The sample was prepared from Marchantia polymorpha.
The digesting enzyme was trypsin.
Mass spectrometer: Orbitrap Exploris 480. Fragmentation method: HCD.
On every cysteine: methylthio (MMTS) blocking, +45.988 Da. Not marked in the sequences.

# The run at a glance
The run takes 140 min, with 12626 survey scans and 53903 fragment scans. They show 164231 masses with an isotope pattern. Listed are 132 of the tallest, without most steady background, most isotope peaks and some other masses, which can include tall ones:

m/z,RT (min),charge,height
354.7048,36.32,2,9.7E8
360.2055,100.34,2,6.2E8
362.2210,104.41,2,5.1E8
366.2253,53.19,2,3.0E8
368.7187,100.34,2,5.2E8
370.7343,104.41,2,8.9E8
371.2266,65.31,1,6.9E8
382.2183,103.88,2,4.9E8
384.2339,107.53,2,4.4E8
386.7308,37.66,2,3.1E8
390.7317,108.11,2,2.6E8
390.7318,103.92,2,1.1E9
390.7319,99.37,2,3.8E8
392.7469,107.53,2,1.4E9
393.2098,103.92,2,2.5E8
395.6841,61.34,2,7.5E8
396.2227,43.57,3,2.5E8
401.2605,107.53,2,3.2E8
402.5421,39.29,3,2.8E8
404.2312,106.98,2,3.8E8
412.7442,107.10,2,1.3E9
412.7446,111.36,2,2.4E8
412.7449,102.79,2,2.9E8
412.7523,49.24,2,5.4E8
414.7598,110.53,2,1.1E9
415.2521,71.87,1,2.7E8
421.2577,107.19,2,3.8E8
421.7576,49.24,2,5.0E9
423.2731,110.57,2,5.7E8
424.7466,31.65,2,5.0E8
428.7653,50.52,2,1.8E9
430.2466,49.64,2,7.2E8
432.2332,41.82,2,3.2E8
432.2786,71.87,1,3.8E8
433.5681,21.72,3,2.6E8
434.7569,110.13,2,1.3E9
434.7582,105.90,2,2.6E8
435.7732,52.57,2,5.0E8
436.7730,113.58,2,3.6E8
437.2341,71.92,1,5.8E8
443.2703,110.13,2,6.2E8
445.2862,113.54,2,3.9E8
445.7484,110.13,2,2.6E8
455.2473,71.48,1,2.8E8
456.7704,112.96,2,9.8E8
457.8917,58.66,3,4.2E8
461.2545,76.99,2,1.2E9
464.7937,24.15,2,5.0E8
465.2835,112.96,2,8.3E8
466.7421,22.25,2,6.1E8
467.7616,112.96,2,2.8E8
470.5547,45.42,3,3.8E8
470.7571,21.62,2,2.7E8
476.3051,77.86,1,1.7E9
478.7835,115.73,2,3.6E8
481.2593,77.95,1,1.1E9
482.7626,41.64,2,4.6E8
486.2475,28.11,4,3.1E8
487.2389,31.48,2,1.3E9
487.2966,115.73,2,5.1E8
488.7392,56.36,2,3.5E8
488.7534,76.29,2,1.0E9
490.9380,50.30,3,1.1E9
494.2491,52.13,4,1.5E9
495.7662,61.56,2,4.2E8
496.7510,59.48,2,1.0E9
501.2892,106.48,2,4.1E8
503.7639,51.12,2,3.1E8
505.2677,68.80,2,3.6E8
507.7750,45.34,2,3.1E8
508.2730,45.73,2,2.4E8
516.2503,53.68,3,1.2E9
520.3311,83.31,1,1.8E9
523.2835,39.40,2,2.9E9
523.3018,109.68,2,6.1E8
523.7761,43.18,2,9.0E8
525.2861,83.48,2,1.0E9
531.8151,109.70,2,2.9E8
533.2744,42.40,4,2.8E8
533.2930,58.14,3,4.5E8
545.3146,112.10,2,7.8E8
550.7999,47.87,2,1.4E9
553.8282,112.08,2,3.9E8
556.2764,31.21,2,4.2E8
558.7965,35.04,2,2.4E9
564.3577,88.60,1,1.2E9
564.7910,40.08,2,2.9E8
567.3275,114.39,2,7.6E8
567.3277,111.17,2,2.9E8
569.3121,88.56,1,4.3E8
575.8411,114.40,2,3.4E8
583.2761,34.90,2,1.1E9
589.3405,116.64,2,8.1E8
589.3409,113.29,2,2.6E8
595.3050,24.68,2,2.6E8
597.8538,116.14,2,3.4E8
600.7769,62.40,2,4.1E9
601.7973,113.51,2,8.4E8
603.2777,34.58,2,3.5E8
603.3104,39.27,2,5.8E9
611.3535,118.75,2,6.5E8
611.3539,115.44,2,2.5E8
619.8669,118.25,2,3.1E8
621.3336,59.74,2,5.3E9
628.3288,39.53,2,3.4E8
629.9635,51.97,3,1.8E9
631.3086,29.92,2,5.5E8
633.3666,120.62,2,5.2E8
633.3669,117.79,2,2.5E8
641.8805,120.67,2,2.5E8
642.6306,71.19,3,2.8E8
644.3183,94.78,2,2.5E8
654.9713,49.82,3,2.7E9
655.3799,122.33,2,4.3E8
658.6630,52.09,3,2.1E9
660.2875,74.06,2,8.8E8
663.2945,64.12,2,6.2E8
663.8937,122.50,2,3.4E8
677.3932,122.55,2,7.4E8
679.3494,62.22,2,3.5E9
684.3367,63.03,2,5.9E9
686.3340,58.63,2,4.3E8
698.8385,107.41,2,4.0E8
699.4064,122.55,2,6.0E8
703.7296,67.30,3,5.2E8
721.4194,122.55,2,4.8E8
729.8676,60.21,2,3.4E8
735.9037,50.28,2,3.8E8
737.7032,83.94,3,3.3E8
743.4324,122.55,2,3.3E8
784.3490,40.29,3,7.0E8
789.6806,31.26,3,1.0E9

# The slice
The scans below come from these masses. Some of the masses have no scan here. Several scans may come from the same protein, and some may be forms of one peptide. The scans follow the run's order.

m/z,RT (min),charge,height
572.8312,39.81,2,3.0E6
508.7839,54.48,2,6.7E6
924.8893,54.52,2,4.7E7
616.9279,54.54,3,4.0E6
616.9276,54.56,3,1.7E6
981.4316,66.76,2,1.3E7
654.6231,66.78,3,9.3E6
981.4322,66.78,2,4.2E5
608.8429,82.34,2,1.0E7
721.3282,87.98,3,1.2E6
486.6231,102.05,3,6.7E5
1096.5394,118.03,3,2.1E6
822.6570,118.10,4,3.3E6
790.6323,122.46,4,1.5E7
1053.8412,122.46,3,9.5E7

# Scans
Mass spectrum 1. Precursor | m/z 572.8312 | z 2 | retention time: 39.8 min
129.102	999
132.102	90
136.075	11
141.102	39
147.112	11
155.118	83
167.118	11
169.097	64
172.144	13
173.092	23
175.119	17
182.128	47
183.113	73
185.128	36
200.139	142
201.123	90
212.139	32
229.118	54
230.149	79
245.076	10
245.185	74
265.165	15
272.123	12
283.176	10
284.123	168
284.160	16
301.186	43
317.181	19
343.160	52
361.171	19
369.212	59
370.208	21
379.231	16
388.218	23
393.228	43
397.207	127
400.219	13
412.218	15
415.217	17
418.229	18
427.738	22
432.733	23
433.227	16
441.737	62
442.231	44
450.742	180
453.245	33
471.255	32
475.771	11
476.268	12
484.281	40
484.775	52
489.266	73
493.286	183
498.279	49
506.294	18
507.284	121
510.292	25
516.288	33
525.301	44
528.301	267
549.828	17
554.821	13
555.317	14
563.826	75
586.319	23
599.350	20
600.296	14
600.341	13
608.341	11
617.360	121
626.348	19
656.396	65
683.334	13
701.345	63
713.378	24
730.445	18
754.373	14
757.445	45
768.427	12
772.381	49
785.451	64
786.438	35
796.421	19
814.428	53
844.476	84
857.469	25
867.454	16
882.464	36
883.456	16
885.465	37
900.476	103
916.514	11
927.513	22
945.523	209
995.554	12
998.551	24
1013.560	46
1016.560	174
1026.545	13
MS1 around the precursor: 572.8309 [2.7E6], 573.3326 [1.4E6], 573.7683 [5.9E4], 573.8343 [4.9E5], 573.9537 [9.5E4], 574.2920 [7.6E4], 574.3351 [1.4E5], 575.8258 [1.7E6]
Putative peptide: KATSTKPADLL (prob. 0.99)
Ions assigned:
- 132.102: y1
- 141.102: int(PA-CO)
- 169.097: int(PA)
- 172.144: a2
- 173.092: int(AT)
- 182.128: b2-H2O
- 183.113: b2-NH3
- 200.139: b2
- 201.123: int(DL-CO)
- 212.139: int(TK-H2O)
- 229.118: int(DL)
- 230.149: int(TK)
- 245.185: y2
- 283.176: b3-H2O
- 284.123: int(PAD)
- 284.160: b3-NH3
- 301.186: b3
- 317.181: int(STK)
- 361.171: int(ATST)
- 370.208: b4-H2O
- 388.218: b4
- 393.228: b8(2+)
- 397.207: int(PADL)
- 412.218: int(KPAD)
- 418.229: int(TSTK)
- 441.737: b9-H2O(2+)
- 442.231: b9-NH3(2+)
- 450.742: b9(2+)
- 471.255: b5-H2O
- 489.266: b5
- 498.279: b10-H2O(2+)
- 507.284: b10(2+)
- 510.292: y5-H2O
- 528.301: y5
- 563.826: precursor-H2O(2+)
- 599.350: b6-H2O
- 617.360: b6
- 656.396: y6
- 757.445: y7
- 768.427: b8-NH3
- 785.451: b8
- 844.476: y8
- 882.464: b9-H2O
- 883.456: b9-NH3
- 900.476: b9
- 927.513: y9-H2O
- 945.523: y9
- 995.554: b10-H2O
- 998.551: y10-H2O
- 1013.560: b10
- 1016.560: y10

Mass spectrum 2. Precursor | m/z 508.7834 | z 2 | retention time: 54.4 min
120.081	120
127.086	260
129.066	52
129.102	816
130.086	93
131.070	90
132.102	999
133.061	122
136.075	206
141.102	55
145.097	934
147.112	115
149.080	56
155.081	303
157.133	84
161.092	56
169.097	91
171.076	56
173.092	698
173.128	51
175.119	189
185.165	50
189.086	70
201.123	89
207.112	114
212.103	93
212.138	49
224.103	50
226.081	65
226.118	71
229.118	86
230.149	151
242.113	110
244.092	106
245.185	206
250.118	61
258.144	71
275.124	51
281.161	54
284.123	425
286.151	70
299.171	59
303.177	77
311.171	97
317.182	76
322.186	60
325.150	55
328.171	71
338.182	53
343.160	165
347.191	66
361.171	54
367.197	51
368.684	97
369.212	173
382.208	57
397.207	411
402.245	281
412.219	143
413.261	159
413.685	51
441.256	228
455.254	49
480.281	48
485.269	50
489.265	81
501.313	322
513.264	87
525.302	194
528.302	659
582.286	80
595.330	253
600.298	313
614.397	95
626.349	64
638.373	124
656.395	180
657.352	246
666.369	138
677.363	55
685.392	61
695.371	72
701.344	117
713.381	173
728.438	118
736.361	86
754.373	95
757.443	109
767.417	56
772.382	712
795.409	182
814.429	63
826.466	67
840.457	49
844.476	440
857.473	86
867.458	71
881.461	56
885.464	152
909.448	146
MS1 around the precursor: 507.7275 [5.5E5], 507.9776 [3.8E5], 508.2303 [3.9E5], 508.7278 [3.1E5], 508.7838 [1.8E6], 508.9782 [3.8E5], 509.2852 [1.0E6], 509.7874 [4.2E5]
Relative to scan 1, this peptide measures about 128.10 Da lighter. Recurring here: scan 1's y1, y2, y5, y6, y7 and y8. Moved by the same mass: that scan's b3 to 173.092 (b2 here), b5 to 361.171 (b4 here), b6 to 489.265 (b5 here), b8 to 657.352 (b7 here), b9 to 772.382 (b8 here).
Putative peptide: ATSTKPADLL (prob. 0.99)
Ions assigned:
- 132.102: y1
- 145.097: a2
- 155.081: b2-H2O
- 173.092: b2
- 242.113: b3-H2O
- 245.185: y2
- 284.123: int(PAD)
- 299.171: int(STK-H2O)
- 317.182: int(STK)
- 343.160: b4-H2O
- 361.171: b4
- 397.207: int(PADL)
- 412.219: int(KPAD)
- 489.265: b5
- 528.302: y5
- 656.395: y6
- 657.352: b7
- 754.373: b8-H2O
- 757.443: y7
- 772.382: b8
- 826.466: y8-H2O
- 844.476: y8
- 857.473: a9
- 867.458: b9-H2O
- 885.464: b9

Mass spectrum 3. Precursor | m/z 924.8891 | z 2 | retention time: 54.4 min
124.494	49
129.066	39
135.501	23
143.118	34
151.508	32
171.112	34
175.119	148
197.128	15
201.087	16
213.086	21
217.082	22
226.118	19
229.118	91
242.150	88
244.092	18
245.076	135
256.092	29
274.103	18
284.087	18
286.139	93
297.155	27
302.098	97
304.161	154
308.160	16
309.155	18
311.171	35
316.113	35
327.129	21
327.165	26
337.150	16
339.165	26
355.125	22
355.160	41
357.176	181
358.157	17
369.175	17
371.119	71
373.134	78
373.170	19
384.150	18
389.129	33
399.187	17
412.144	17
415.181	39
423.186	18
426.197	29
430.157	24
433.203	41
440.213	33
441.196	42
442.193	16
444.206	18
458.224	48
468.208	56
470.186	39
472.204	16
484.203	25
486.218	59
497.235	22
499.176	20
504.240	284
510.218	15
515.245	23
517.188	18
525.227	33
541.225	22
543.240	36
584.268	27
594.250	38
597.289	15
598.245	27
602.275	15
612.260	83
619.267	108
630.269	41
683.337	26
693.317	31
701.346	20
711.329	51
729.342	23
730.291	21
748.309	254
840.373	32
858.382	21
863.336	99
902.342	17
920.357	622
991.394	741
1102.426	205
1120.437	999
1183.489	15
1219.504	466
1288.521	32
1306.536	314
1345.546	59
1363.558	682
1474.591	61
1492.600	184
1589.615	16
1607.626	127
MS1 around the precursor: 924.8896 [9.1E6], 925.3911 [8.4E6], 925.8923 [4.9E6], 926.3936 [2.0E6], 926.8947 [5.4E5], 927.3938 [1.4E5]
Putative peptide: AGLDEGSVEAGDEDAEER (prob. 0.99)
Ions assigned:
- 129.066: b2
- 143.118: int(GL-CO)
- 171.112: int(GL)
- 175.119: y1
- 201.087: int(EA)
- 217.082: int(DE-CO)
- 229.118: int(LD)
- 242.150: b3
- 244.092: int(AGD)
- 245.076: int(DE)
- 256.092: int(EGS-H2O)
- 274.103: int(EGS)
- 284.087: int(DEG-H2O)
- 286.139: int(GLD)
- 302.098: int(DEG)
- 304.161: y2
- 316.113: int(EDA)
- 339.165: b4-H2O
- 357.176: b4
- 358.157: int(LDE)
- 373.134: int(EAGD)
- 373.170: int(EGSV)
- 389.129: int(DEGS)
- 415.181: int(GLDE)
- 433.203: y3
- 458.224: a5
- 468.208: b5-H2O
- 486.218: b5
- 504.240: y4
- 515.245: a6
- 525.227: b6-H2O
- 543.240: b6
- 602.275: a7
- 612.260: b7-H2O
- 619.267: y5
- 630.269: b7
- 701.346: a8
- 711.329: b8-H2O
- 729.342: b8
- 748.309: y6
- 840.373: b9-H2O
- 858.382: b9
- 863.336: y7
- 902.342: y8-H2O
- 920.357: y8
- 991.394: y9
- 1102.426: y10-H2O
- 1120.437: y10
- 1219.504: y11
- 1288.521: y12-H2O
- 1306.536: y12
- 1345.546: b14
- 1363.558: y13
- 1474.591: y14-H2O
- 1492.600: y14
- 1589.615: y15-H2O
- 1607.626: y15

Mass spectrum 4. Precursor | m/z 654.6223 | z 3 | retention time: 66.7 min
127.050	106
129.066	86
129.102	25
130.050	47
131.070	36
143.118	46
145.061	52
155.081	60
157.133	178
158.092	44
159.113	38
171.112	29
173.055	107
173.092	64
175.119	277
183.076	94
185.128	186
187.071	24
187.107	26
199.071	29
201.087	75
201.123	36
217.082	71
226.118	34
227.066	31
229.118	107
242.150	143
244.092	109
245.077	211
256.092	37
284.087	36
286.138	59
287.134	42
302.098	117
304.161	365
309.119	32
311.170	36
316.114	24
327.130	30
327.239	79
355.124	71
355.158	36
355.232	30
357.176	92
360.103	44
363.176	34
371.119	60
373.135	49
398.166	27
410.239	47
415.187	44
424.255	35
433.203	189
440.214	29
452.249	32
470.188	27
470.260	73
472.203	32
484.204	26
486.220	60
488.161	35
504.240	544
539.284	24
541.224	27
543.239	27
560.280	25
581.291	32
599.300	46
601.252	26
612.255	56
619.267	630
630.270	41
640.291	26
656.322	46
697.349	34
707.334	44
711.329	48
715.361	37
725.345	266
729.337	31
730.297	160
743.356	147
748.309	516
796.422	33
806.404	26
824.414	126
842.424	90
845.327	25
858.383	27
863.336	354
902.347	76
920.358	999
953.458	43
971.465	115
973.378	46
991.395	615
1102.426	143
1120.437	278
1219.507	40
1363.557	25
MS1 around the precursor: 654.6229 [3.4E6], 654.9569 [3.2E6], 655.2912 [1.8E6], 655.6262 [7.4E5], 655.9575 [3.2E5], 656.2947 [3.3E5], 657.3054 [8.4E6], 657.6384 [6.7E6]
Relative to scan 3, the neutral mass is about 113.08 Da heavier. Recurring here: that scan's y5, y6, y7, y8, y9, y10, y11 and y13. Moved by the same mass: scan 3's b2 to 242.150 (b3 here), b3 to 355.232 (b4 here), b4 to 470.260 (b5 here), b5 to 599.300 (b6 here), b6 to 656.322 (b7 here).
Putative peptide: LAGLDEGSVEAGDEDAEER (prob. 0.99)
Ions assigned:
- 127.050: int(GS-H2O)
- 129.066: int(AG)
- 143.118: int(GL-CO)
- 145.061: int(GS)
- 157.133: a2
- 158.092: y1-NH3
- 159.113: int(SV-CO)
- 171.112: int(GL)
- 173.055: int(GD)
- 173.092: int(EA-CO)
- 175.119: y1
- 183.076: int(EA-H2O)
- 185.128: b2
- 187.071: int(EG)
- 187.107: int(SV)
- 201.087: int(EA)
- 201.123: int(LD-CO)
- 217.082: int(DE-CO)
- 227.066: int(DE-H2O)
- 229.118: int(LD)
- 242.150: b3
- 244.092: int(AGD)
- 245.077: int(DE)
- 284.087: int(DEG-H2O)
- 286.138: int(GLD)
- 287.134: y2-NH3
- 302.098: int(DEG)
- 304.161: y2
- 316.114: int(EDA)
- 327.239: a4
- 355.232: b4
- 357.176: int(AGLD)
- 360.103: int(DED)
- 373.135: int(EAGD)
- 433.203: y3
- 452.249: b5-H2O
- 470.260: b5
- 504.240: y4
- 581.291: b6-H2O
- 599.300: b6
- 601.252: y5-H2O
- 619.267: y5
- 656.322: b7
- 715.361: a8
- 725.345: b8-H2O
- 730.297: y6-H2O
- 743.356: b8
- 748.309: y6
- 824.414: b9-H2O
- 842.424: b9
- 845.327: y7-H2O
- 863.336: y7
- 902.347: y8-H2O
- 920.358: y8
- 953.458: b10-H2O
- 971.465: b10
- 973.378: y9-H2O
- 991.395: y9
- 1102.426: y10-H2O
- 1120.437: y10
- 1219.507: y11
- 1363.557: y13

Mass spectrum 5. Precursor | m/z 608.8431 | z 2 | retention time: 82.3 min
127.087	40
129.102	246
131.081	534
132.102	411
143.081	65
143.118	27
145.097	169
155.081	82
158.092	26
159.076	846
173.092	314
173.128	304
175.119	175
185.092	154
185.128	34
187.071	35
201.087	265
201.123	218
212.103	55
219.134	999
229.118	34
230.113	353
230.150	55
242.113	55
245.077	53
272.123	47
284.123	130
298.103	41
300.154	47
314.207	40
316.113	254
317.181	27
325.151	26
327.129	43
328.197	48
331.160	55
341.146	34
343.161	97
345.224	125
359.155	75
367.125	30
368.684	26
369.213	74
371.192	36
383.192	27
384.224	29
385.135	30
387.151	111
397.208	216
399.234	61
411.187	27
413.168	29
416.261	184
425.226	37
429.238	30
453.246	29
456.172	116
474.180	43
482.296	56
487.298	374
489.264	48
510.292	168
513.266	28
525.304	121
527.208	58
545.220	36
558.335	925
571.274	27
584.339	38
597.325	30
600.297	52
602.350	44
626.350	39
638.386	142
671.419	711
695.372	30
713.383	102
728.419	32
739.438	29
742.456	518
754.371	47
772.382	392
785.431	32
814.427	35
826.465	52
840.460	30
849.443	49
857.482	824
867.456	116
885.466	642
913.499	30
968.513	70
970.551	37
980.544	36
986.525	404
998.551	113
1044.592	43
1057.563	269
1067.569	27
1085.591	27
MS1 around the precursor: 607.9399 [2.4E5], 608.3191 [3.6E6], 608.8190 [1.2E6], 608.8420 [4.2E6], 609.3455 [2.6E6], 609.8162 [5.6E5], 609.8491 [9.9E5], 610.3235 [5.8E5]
Relative to scan 2, this peptide measures about 200.12 Da heavier. Recurring here: that scan's b2, b5, b8, b9 and y1. Moved by the same mass: that scan's y5 to 728.419 (y7 here), y8 to 1044.592 (y10 here).
Putative peptide: ATSTKPADLLSL (prob. 0.99)
Ions assigned:
- 132.102: y1
- 145.097: a2
- 155.081: b2-H2O
- 173.092: b2
- 201.123: y2-H2O
- 219.134: y2
- 242.113: b3-H2O
- 284.123: int(PAD)
- 300.154: int(ADL)
- 314.207: y3-H2O
- 317.181: int(STK)
- 343.161: b4-H2O
- 397.208: int(PADL)
- 489.264: b5
- 510.292: int(PADLL)
- 597.325: int(PADLLS)
- 728.419: y7
- 754.371: b8-H2O
- 772.382: b8
- 867.456: b9-H2O
- 885.466: b9
- 970.551: a10
- 980.544: b10-H2O
- 998.551: b10
- 1044.592: y10
- 1067.569: b11-H2O
- 1085.591: b11

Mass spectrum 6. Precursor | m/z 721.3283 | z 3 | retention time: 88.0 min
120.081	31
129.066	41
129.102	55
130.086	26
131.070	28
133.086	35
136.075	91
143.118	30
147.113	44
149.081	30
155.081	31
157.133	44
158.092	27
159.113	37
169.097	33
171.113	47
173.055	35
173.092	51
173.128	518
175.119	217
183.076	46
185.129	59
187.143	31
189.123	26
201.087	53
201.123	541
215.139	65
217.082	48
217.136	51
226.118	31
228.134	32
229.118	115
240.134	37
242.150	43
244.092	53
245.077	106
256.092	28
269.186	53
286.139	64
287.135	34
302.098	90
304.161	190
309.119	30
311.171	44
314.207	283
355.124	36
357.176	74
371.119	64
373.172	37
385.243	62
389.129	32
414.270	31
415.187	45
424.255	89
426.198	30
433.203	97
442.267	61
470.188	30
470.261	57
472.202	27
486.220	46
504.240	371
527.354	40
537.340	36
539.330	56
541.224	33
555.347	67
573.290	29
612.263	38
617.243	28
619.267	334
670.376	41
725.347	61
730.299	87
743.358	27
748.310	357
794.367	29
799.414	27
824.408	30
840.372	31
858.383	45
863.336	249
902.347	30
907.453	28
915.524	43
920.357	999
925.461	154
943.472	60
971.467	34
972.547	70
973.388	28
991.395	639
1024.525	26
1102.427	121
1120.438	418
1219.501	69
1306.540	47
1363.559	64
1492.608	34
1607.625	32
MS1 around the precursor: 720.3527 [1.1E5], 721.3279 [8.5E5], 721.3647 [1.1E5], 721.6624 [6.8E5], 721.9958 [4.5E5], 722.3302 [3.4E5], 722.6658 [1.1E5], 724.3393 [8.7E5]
Relative to scan 4, this peptide measures about 200.12 Da heavier. Shared peaks include scan 4's y5, y6, y7, y8, y9, y10, y11 and y13. Shifted by that mass: scan 4's b2 to 385.243 (b4 here), b3 to 442.267 (b5 here), b4 to 555.347 (b6 here), b5 to 670.376 (b7 here), b6 to 799.414 (b8 here).
Putative peptide: SLLAGLDEGSVEAGDEDAEER (prob. 0.99)
Ions assigned:
- 129.066: int(AG)
- 143.118: int(GL-CO)
- 157.133: int(LA-CO)
- 158.092: y1-NH3
- 171.113: int(GL)
- 173.055: int(GD)
- 173.092: int(EA-CO)
- 173.128: a2
- 175.119: y1
- 183.076: int(EA-H2O)
- 185.129: int(LA)
- 201.087: int(EA)
- 201.123: b2
- 217.082: int(DE-CO)
- 229.118: int(LD)
- 242.150: int(LAG)
- 244.092: int(AGD)
- 245.077: int(DE)
- 286.139: int(GLD)
- 287.135: y2-NH3
- 302.098: int(DEG)
- 304.161: y2
- 314.207: b3
- 357.176: int(AGLD)
- 373.172: int(EGSV)
- 385.243: b4
- 389.129: int(DEGS)
- 414.270: a5
- 424.255: b5-H2O
- 433.203: y3
- 442.267: b5
- 504.240: y4
- 527.354: a6
- 537.340: b6-H2O
- 555.347: b6
- 619.267: y5
- 670.376: b7
- 730.299: y6-H2O
- 748.310: y6
- 799.414: b8
- 863.336: y7
- 902.347: y8-H2O
- 920.357: y8
- 925.461: b10-H2O
- 943.472: b10
- 973.388: y9-H2O
- 991.395: y9
- 1024.525: b11-H2O
- 1102.427: y10-H2O
- 1120.438: y10
- 1219.501: y11
- 1306.540: y12
- 1363.559: y13
- 1492.608: y14
- 1607.625: y15

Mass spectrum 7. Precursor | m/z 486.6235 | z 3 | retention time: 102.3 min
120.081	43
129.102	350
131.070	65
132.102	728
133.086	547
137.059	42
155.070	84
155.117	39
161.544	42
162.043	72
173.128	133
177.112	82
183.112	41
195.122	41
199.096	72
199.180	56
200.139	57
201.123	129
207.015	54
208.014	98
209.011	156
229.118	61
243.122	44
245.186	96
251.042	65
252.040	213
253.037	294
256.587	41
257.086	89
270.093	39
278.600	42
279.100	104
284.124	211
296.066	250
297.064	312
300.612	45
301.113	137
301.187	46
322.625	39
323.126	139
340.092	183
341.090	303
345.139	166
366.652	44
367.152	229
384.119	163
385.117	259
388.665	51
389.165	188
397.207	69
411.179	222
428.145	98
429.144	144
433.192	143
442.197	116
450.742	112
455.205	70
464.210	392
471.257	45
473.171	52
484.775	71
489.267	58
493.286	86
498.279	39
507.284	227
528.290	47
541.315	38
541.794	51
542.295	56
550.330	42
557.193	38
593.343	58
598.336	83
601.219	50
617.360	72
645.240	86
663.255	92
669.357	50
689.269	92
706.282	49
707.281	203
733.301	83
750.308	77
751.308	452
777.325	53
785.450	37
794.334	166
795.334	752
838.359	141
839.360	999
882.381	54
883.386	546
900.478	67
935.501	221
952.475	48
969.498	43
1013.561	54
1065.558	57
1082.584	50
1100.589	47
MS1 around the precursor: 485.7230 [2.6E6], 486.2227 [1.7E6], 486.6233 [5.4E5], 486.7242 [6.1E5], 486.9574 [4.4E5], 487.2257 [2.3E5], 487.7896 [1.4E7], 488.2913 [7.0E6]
Against scan 1, the neutral mass is about 313.20 Da heavier. Recurring here: that scan's b6, b8, b9, b9(2+), b10, b10(2+), y1 and y2.
Putative peptide: KATSTKPADLLSLL (prob. 0.90)
Ions assigned:
- 132.102: y1
- 183.112: b2-NH3
- 200.139: b2
- 245.186: y2
- 301.187: b3
- 450.742: b9(2+)
- 471.257: b5-H2O
- 489.267: b5
- 498.279: b10-H2O(2+)
- 507.284: b10(2+)
- 598.336: b12-H2O(2+)
- 617.360: b6
- 785.450: b8
- 900.478: b9
- 1013.561: b10

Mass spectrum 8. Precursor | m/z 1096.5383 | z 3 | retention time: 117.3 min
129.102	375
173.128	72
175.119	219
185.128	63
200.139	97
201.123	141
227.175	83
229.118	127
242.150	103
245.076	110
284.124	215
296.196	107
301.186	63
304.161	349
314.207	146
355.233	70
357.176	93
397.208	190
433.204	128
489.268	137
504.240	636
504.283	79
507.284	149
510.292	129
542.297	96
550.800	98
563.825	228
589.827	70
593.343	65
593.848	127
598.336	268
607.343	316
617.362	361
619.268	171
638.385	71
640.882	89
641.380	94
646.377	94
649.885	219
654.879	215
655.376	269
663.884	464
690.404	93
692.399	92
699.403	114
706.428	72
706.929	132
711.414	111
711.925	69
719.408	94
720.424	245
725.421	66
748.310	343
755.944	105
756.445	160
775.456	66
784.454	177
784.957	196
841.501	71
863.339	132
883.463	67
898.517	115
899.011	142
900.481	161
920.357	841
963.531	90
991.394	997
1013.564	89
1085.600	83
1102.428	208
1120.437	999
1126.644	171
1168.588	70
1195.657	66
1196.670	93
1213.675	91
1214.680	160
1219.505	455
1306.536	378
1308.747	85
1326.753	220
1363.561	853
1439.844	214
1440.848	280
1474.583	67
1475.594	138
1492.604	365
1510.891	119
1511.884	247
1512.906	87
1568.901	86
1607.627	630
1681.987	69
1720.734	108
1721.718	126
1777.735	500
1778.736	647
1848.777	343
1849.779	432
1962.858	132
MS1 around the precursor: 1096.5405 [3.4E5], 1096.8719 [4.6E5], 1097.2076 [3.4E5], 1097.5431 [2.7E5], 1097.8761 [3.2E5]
Relative to scan 6, this peptide measures about 1125.63 Da heavier. The peaks in common include scan 6's y8, y9, y10, y11, y12, y13, y14 and y15. Moved by the same mass: scan 6's b2 to 1326.753 (b13 here), b3 to 1439.844 (b14 here), b4 to 1510.891 (b15 here).
Putative peptide: KATSTKPADLLSLLAGLDEGSVEAGDEDAEER (prob. 0.99)
Ions assigned:
- 173.128: int(LS-CO)
- 175.119: y1
- 185.128: int(LA)
- 200.139: b2
- 201.123: int(LS)
- 227.175: int(LL)
- 229.118: int(DL)
- 242.150: int(LAG)
- 245.076: int(DE)
- 284.124: int(PAD)
- 296.196: int(LLS-H2O)
- 301.186: b3
- 304.161: y2
- 314.207: int(LLS)
- 355.233: int(LLAG)
- 357.176: int(AGLD)
- 397.208: int(PADL)
- 433.204: y3
- 489.268: b5
- 504.240: y4
- 507.284: b10(2+)
- 510.292: int(PADLL)
- 563.825: b11(2+)
- 598.336: b12-H2O(2+)
- 607.343: b12(2+)
- 617.362: b6
- 619.268: y5
- 654.879: b13-H2O(2+)
- 655.376: b13-NH3(2+)
- 663.884: b13(2+)
- 711.414: b14-H2O(2+)
- 720.424: b14(2+)
- 748.310: y6
- 755.944: b15(2+)
- 756.445: b15(2+) M+1
- 775.456: b16-H2O(2+)
- 784.454: b16(2+)
- 784.957: b16(2+) M+1
- 863.339: y7
- 898.517: b18(2+)
- 899.011: b18(2+) M+1
- 900.481: b9
- 920.357: y8
- 991.394: y9
- 1013.564: b10
- 1102.428: y10-H2O
- 1120.437: y10
- 1126.644: b11
- 1195.657: b12-H2O
- 1196.670: b12-H2O M+1
- 1213.675: b12
- 1219.505: y11
- 1306.536: y12
- 1308.747: b13-H2O
- 1326.753: b13
- 1363.561: y13
- 1439.844: b14
- 1440.848: b14 M+1
- 1474.583: y14-H2O
- 1492.604: y14
- 1510.891: b15
- 1607.627: y15
- 1777.735: y17
- 1778.736: y17 M+1
- 1848.777: y18
- 1849.779: y18 M+1

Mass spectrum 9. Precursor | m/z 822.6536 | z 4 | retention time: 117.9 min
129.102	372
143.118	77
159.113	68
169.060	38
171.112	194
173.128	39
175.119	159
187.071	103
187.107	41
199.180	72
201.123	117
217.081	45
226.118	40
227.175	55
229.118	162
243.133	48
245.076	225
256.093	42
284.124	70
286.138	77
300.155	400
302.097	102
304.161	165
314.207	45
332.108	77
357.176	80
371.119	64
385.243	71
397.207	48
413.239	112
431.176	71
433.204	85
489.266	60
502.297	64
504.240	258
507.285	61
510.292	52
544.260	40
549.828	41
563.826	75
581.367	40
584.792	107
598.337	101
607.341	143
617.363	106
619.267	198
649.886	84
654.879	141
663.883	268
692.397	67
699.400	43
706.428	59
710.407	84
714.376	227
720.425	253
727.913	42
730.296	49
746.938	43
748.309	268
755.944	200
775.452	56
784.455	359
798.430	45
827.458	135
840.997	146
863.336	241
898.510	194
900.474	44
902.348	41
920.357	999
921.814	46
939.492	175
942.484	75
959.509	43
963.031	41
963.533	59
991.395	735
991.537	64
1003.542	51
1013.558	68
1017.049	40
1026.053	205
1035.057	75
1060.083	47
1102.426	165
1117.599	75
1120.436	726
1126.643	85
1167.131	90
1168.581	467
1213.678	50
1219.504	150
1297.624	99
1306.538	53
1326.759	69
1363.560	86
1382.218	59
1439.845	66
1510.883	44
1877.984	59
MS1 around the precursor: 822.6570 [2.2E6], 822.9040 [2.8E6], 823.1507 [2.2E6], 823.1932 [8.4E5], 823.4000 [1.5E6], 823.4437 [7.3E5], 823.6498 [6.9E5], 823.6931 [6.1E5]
The same neutral mass as scan 8, in a different charge state. The peaks in common include that scan's y6, y7, y8, y9, y10, y11, y12 and y13.
Putative peptide: KATSTKPADLLSLLAGLDEGSVEAGDEDAEER (prob. 0.99)
Ions assigned:
- 143.118: int(GL-CO)
- 159.113: int(SV-CO)
- 171.112: int(GL)
- 173.128: int(LS-CO)
- 175.119: y1
- 187.071: int(AD)
- 187.107: int(SV)
- 199.180: int(LL-CO)
- 201.123: int(LS)
- 217.081: int(DE-CO)
- 227.175: int(LL)
- 229.118: int(DL)
- 245.076: int(DE)
- 284.124: int(PAD)
- 286.138: int(GLD)
- 300.155: int(ADL)
- 302.097: int(DEG)
- 304.161: y2
- 314.207: int(LLS)
- 357.176: int(AGLD)
- 385.243: int(SLLA)
- 397.207: int(PADL)
- 413.239: int(ADLL)
- 433.204: y3
- 489.266: b5
- 504.240: y4
- 507.285: b10(2+)
- 510.292: int(PADLL)
- 563.826: b11(2+)
- 598.337: b12-H2O(2+)
- 607.341: b12(2+)
- 617.363: b6
- 619.267: y5
- 654.879: b13-H2O(2+)
- 663.883: b13(2+)
- 720.425: b14(2+)
- 730.296: y6-H2O
- 746.938: b15-H2O(2+)
- 748.309: y6
- 755.944: b15(2+)
- 775.452: b16-H2O(2+)
- 784.455: b16(2+)
- 840.997: b17(2+)
- 863.336: y7
- 898.510: b18(2+)
- 900.474: b9
- 902.348: y8-H2O
- 920.357: y8
- 963.031: b19(2+)
- 963.533: b19(2+) M+1
- 991.395: y9
- 991.537: b20(2+)
- 1013.558: b10
- 1026.053: b21-H2O(2+)
- 1035.057: b21(2+)
- 1102.426: y10-H2O
- 1120.436: y10
- 1126.643: b11
- 1213.678: b12
- 1219.504: y11
- 1306.538: y12
- 1326.759: b13
- 1363.560: y13
- 1439.845: b14
- 1510.883: b15

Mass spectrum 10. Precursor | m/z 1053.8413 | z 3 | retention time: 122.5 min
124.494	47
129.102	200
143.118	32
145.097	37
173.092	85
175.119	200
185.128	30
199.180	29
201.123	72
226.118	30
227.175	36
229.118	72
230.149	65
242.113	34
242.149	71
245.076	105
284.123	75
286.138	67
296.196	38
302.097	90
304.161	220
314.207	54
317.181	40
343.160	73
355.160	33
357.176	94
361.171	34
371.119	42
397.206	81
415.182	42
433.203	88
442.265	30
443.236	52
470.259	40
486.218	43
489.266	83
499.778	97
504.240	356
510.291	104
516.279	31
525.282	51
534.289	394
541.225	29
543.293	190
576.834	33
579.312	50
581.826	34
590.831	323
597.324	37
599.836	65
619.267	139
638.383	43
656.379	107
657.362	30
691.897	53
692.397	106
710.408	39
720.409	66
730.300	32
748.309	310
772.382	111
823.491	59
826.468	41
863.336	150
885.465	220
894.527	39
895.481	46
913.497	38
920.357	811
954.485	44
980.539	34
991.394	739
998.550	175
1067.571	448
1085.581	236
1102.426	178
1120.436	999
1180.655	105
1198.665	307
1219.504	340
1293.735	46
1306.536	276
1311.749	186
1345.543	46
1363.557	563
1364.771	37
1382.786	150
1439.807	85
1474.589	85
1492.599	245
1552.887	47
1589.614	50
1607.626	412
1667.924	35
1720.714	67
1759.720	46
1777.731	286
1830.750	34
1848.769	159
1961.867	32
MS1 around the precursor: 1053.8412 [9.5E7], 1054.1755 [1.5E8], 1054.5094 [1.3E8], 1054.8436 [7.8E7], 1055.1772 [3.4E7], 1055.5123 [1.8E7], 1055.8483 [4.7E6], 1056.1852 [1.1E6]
Relative to scan 9, this peptide measures about 128.08 Da lighter. Recurring here: scan 9's y6, y7, y8, y9, y10, y11, y12 and y13. Moved by the same mass, divided by the ion's charge: that scan's b9 to 772.382 (b8 here), b10 to 885.465 (b9 here), b10(2+) to 443.236 (b9(2+) here), b11 to 998.550 (b10 here), b11(2+) to 499.778 (b10(2+) here).
Putative peptide: ATSTKPADLLSLLAGLDEGSVEAGDEDAEER (prob. 0.99)
Ions assigned:
- 145.097: a2
- 173.092: b2
- 175.119: y1
- 185.128: int(LA)
- 199.180: int(LL-CO)
- 201.123: int(LS)
- 227.175: int(LL)
- 229.118: int(DL)
- 230.149: int(TK)
- 242.113: b3-H2O
- 242.149: int(LAG)
- 245.076: int(DE)
- 284.123: int(PAD)
- 286.138: int(GLD)
- 296.196: int(LLS-H2O)
- 302.097: int(DEG)
- 304.161: y2
- 314.207: int(LLS)
- 317.181: int(STK)
- 343.160: b4-H2O
- 357.176: int(AGLD)
- 361.171: b4
- 397.206: int(PADL)
- 415.182: int(GLDE)
- 433.203: y3
- 443.236: b9(2+)
- 489.266: b5
- 499.778: b10(2+)
- 504.240: y4
- 510.291: int(PADLL)
- 534.289: b11-H2O(2+)
- 543.293: b11(2+)
- 590.831: b12-H2O(2+)
- 597.324: int(PADLLS)
- 599.836: b12(2+)
- 619.267: y5
- 656.379: b13(2+)
- 657.362: b7
- 691.897: b14(2+)
- 720.409: b15(2+)
- 730.300: y6-H2O
- 748.309: y6
- 772.382: b8
- 863.336: y7
- 885.465: b9
- 920.357: y8
- 980.539: b10-H2O
- 991.394: y9
- 998.550: b10
- 1067.571: b11-H2O
- 1085.581: b11
- 1102.426: y10-H2O
- 1120.436: y10
- 1180.655: b12-H2O
- 1198.665: b12
- 1219.504: y11
- 1293.735: b13-H2O
- 1306.536: y12
- 1311.749: b13
- 1345.543: y13-H2O
- 1363.557: y13
- 1364.771: b14-H2O
- 1382.786: b14
- 1439.807: b15
- 1474.589: y14-H2O
- 1492.599: y14
- 1552.887: b16
- 1589.614: y15-H2O
- 1607.626: y15
- 1667.924: b17
- 1720.714: y16
- 1759.720: y17-H2O
- 1777.731: y17
- 1830.750: y18-H2O
- 1848.769: y18
- 1961.867: y19

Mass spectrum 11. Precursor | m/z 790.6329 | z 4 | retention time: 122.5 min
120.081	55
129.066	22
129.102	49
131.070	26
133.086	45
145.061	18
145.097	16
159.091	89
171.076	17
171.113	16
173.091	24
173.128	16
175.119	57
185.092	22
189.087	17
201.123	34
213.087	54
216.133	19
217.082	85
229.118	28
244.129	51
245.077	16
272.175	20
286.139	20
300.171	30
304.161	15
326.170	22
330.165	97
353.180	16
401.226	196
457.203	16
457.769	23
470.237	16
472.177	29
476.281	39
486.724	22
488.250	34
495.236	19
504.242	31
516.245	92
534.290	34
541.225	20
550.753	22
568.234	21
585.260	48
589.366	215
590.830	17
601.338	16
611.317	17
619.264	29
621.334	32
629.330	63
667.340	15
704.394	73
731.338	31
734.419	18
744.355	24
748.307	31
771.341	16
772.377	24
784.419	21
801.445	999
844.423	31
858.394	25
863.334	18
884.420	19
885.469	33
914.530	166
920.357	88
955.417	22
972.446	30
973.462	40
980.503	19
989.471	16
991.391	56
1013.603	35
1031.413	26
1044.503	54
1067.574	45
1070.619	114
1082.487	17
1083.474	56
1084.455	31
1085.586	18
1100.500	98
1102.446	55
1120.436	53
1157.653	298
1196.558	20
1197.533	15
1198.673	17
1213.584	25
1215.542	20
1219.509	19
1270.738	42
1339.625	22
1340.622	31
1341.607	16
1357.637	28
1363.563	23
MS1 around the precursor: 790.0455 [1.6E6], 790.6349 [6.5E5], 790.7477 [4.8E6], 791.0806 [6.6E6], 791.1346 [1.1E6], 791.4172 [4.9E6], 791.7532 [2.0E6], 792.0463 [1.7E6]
Same neutral mass as scan 10, in a different charge state and at about the same time. Shared peaks include that scan's y5, y6, y7, y8, y9, y10, y11 and y13.
Putative peptide: ATSTKPADLLSLLAGLDEGSVEAGDEDAEER (prob. 0.90)
Ions assigned:
- 145.097: a2
- 173.091: b2
- 175.119: y1
- 304.161: y2
- 504.242: y4
- 534.290: b11-H2O(2+)
- 590.830: b12-H2O(2+)
- 619.264: y5
- 748.307: y6
- 772.377: b8
- 863.334: y7
- 885.469: b9
- 920.357: y8
- 991.391: y9
- 1067.574: b11-H2O
- 1085.586: b11
- 1102.446: y10-H2O
- 1120.436: y10
- 1198.673: b12
- 1219.509: y11
- 1363.563: y13

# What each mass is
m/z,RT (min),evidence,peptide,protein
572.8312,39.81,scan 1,KATSTKPADLL,Eukaryotic translation initiation factor 5B (A0A176VVP8)
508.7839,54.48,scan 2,ATSTKPADLL,Eukaryotic translation initiation factor 5B (A0A176VVP8)
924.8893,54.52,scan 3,AGLDEGSVEAGDEDAEER,Eukaryotic translation initiation factor 5B (A0A176VVP8)
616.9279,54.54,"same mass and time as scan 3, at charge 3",AGLDEGSVEAGDEDAEER,Eukaryotic translation initiation factor 5B (A0A176VVP8)
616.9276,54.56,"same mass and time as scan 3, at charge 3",AGLDEGSVEAGDEDAEER,Eukaryotic translation initiation factor 5B (A0A176VVP8)
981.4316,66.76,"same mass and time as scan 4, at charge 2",LAGLDEGSVEAGDEDAEER,Eukaryotic translation initiation factor 5B (A0A176VVP8)
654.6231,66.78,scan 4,LAGLDEGSVEAGDEDAEER,Eukaryotic translation initiation factor 5B (A0A176VVP8)
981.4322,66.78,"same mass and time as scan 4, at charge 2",LAGLDEGSVEAGDEDAEER,Eukaryotic translation initiation factor 5B (A0A176VVP8)
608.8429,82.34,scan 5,ATSTKPADLLSL,Eukaryotic translation initiation factor 5B (A0A176VVP8)
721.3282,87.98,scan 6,SLLAGLDEGSVEAGDEDAEER,Eukaryotic translation initiation factor 5B (A0A176VVP8)
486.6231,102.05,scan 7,KATSTKPADLLSLL,Eukaryotic translation initiation factor 5B (A0A176VVP8)
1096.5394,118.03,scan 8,KATSTKPADLLSLLAGLDEGSVEAGDEDAEER,Eukaryotic translation initiation factor 5B (A0A176VVP8)
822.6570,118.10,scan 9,KATSTKPADLLSLLAGLDEGSVEAGDEDAEER,Eukaryotic translation initiation factor 5B (A0A176VVP8)
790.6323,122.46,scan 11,ATSTKPADLLSLLAGLDEGSVEAGDEDAEER,Eukaryotic translation initiation factor 5B (A0A176VVP8)
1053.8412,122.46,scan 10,ATSTKPADLLSLLAGLDEGSVEAGDEDAEER,Eukaryotic translation initiation factor 5B (A0A176VVP8)

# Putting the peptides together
- Scans 1, 2, 3, 4, 5, 6, 7, 8, 9, 10 and 11: 9 peptides of Eukaryotic translation initiation factor 5B (AXG93_4242s1090, A0A176VVP8). These scans cover residues 335-366 of its 1601 residues.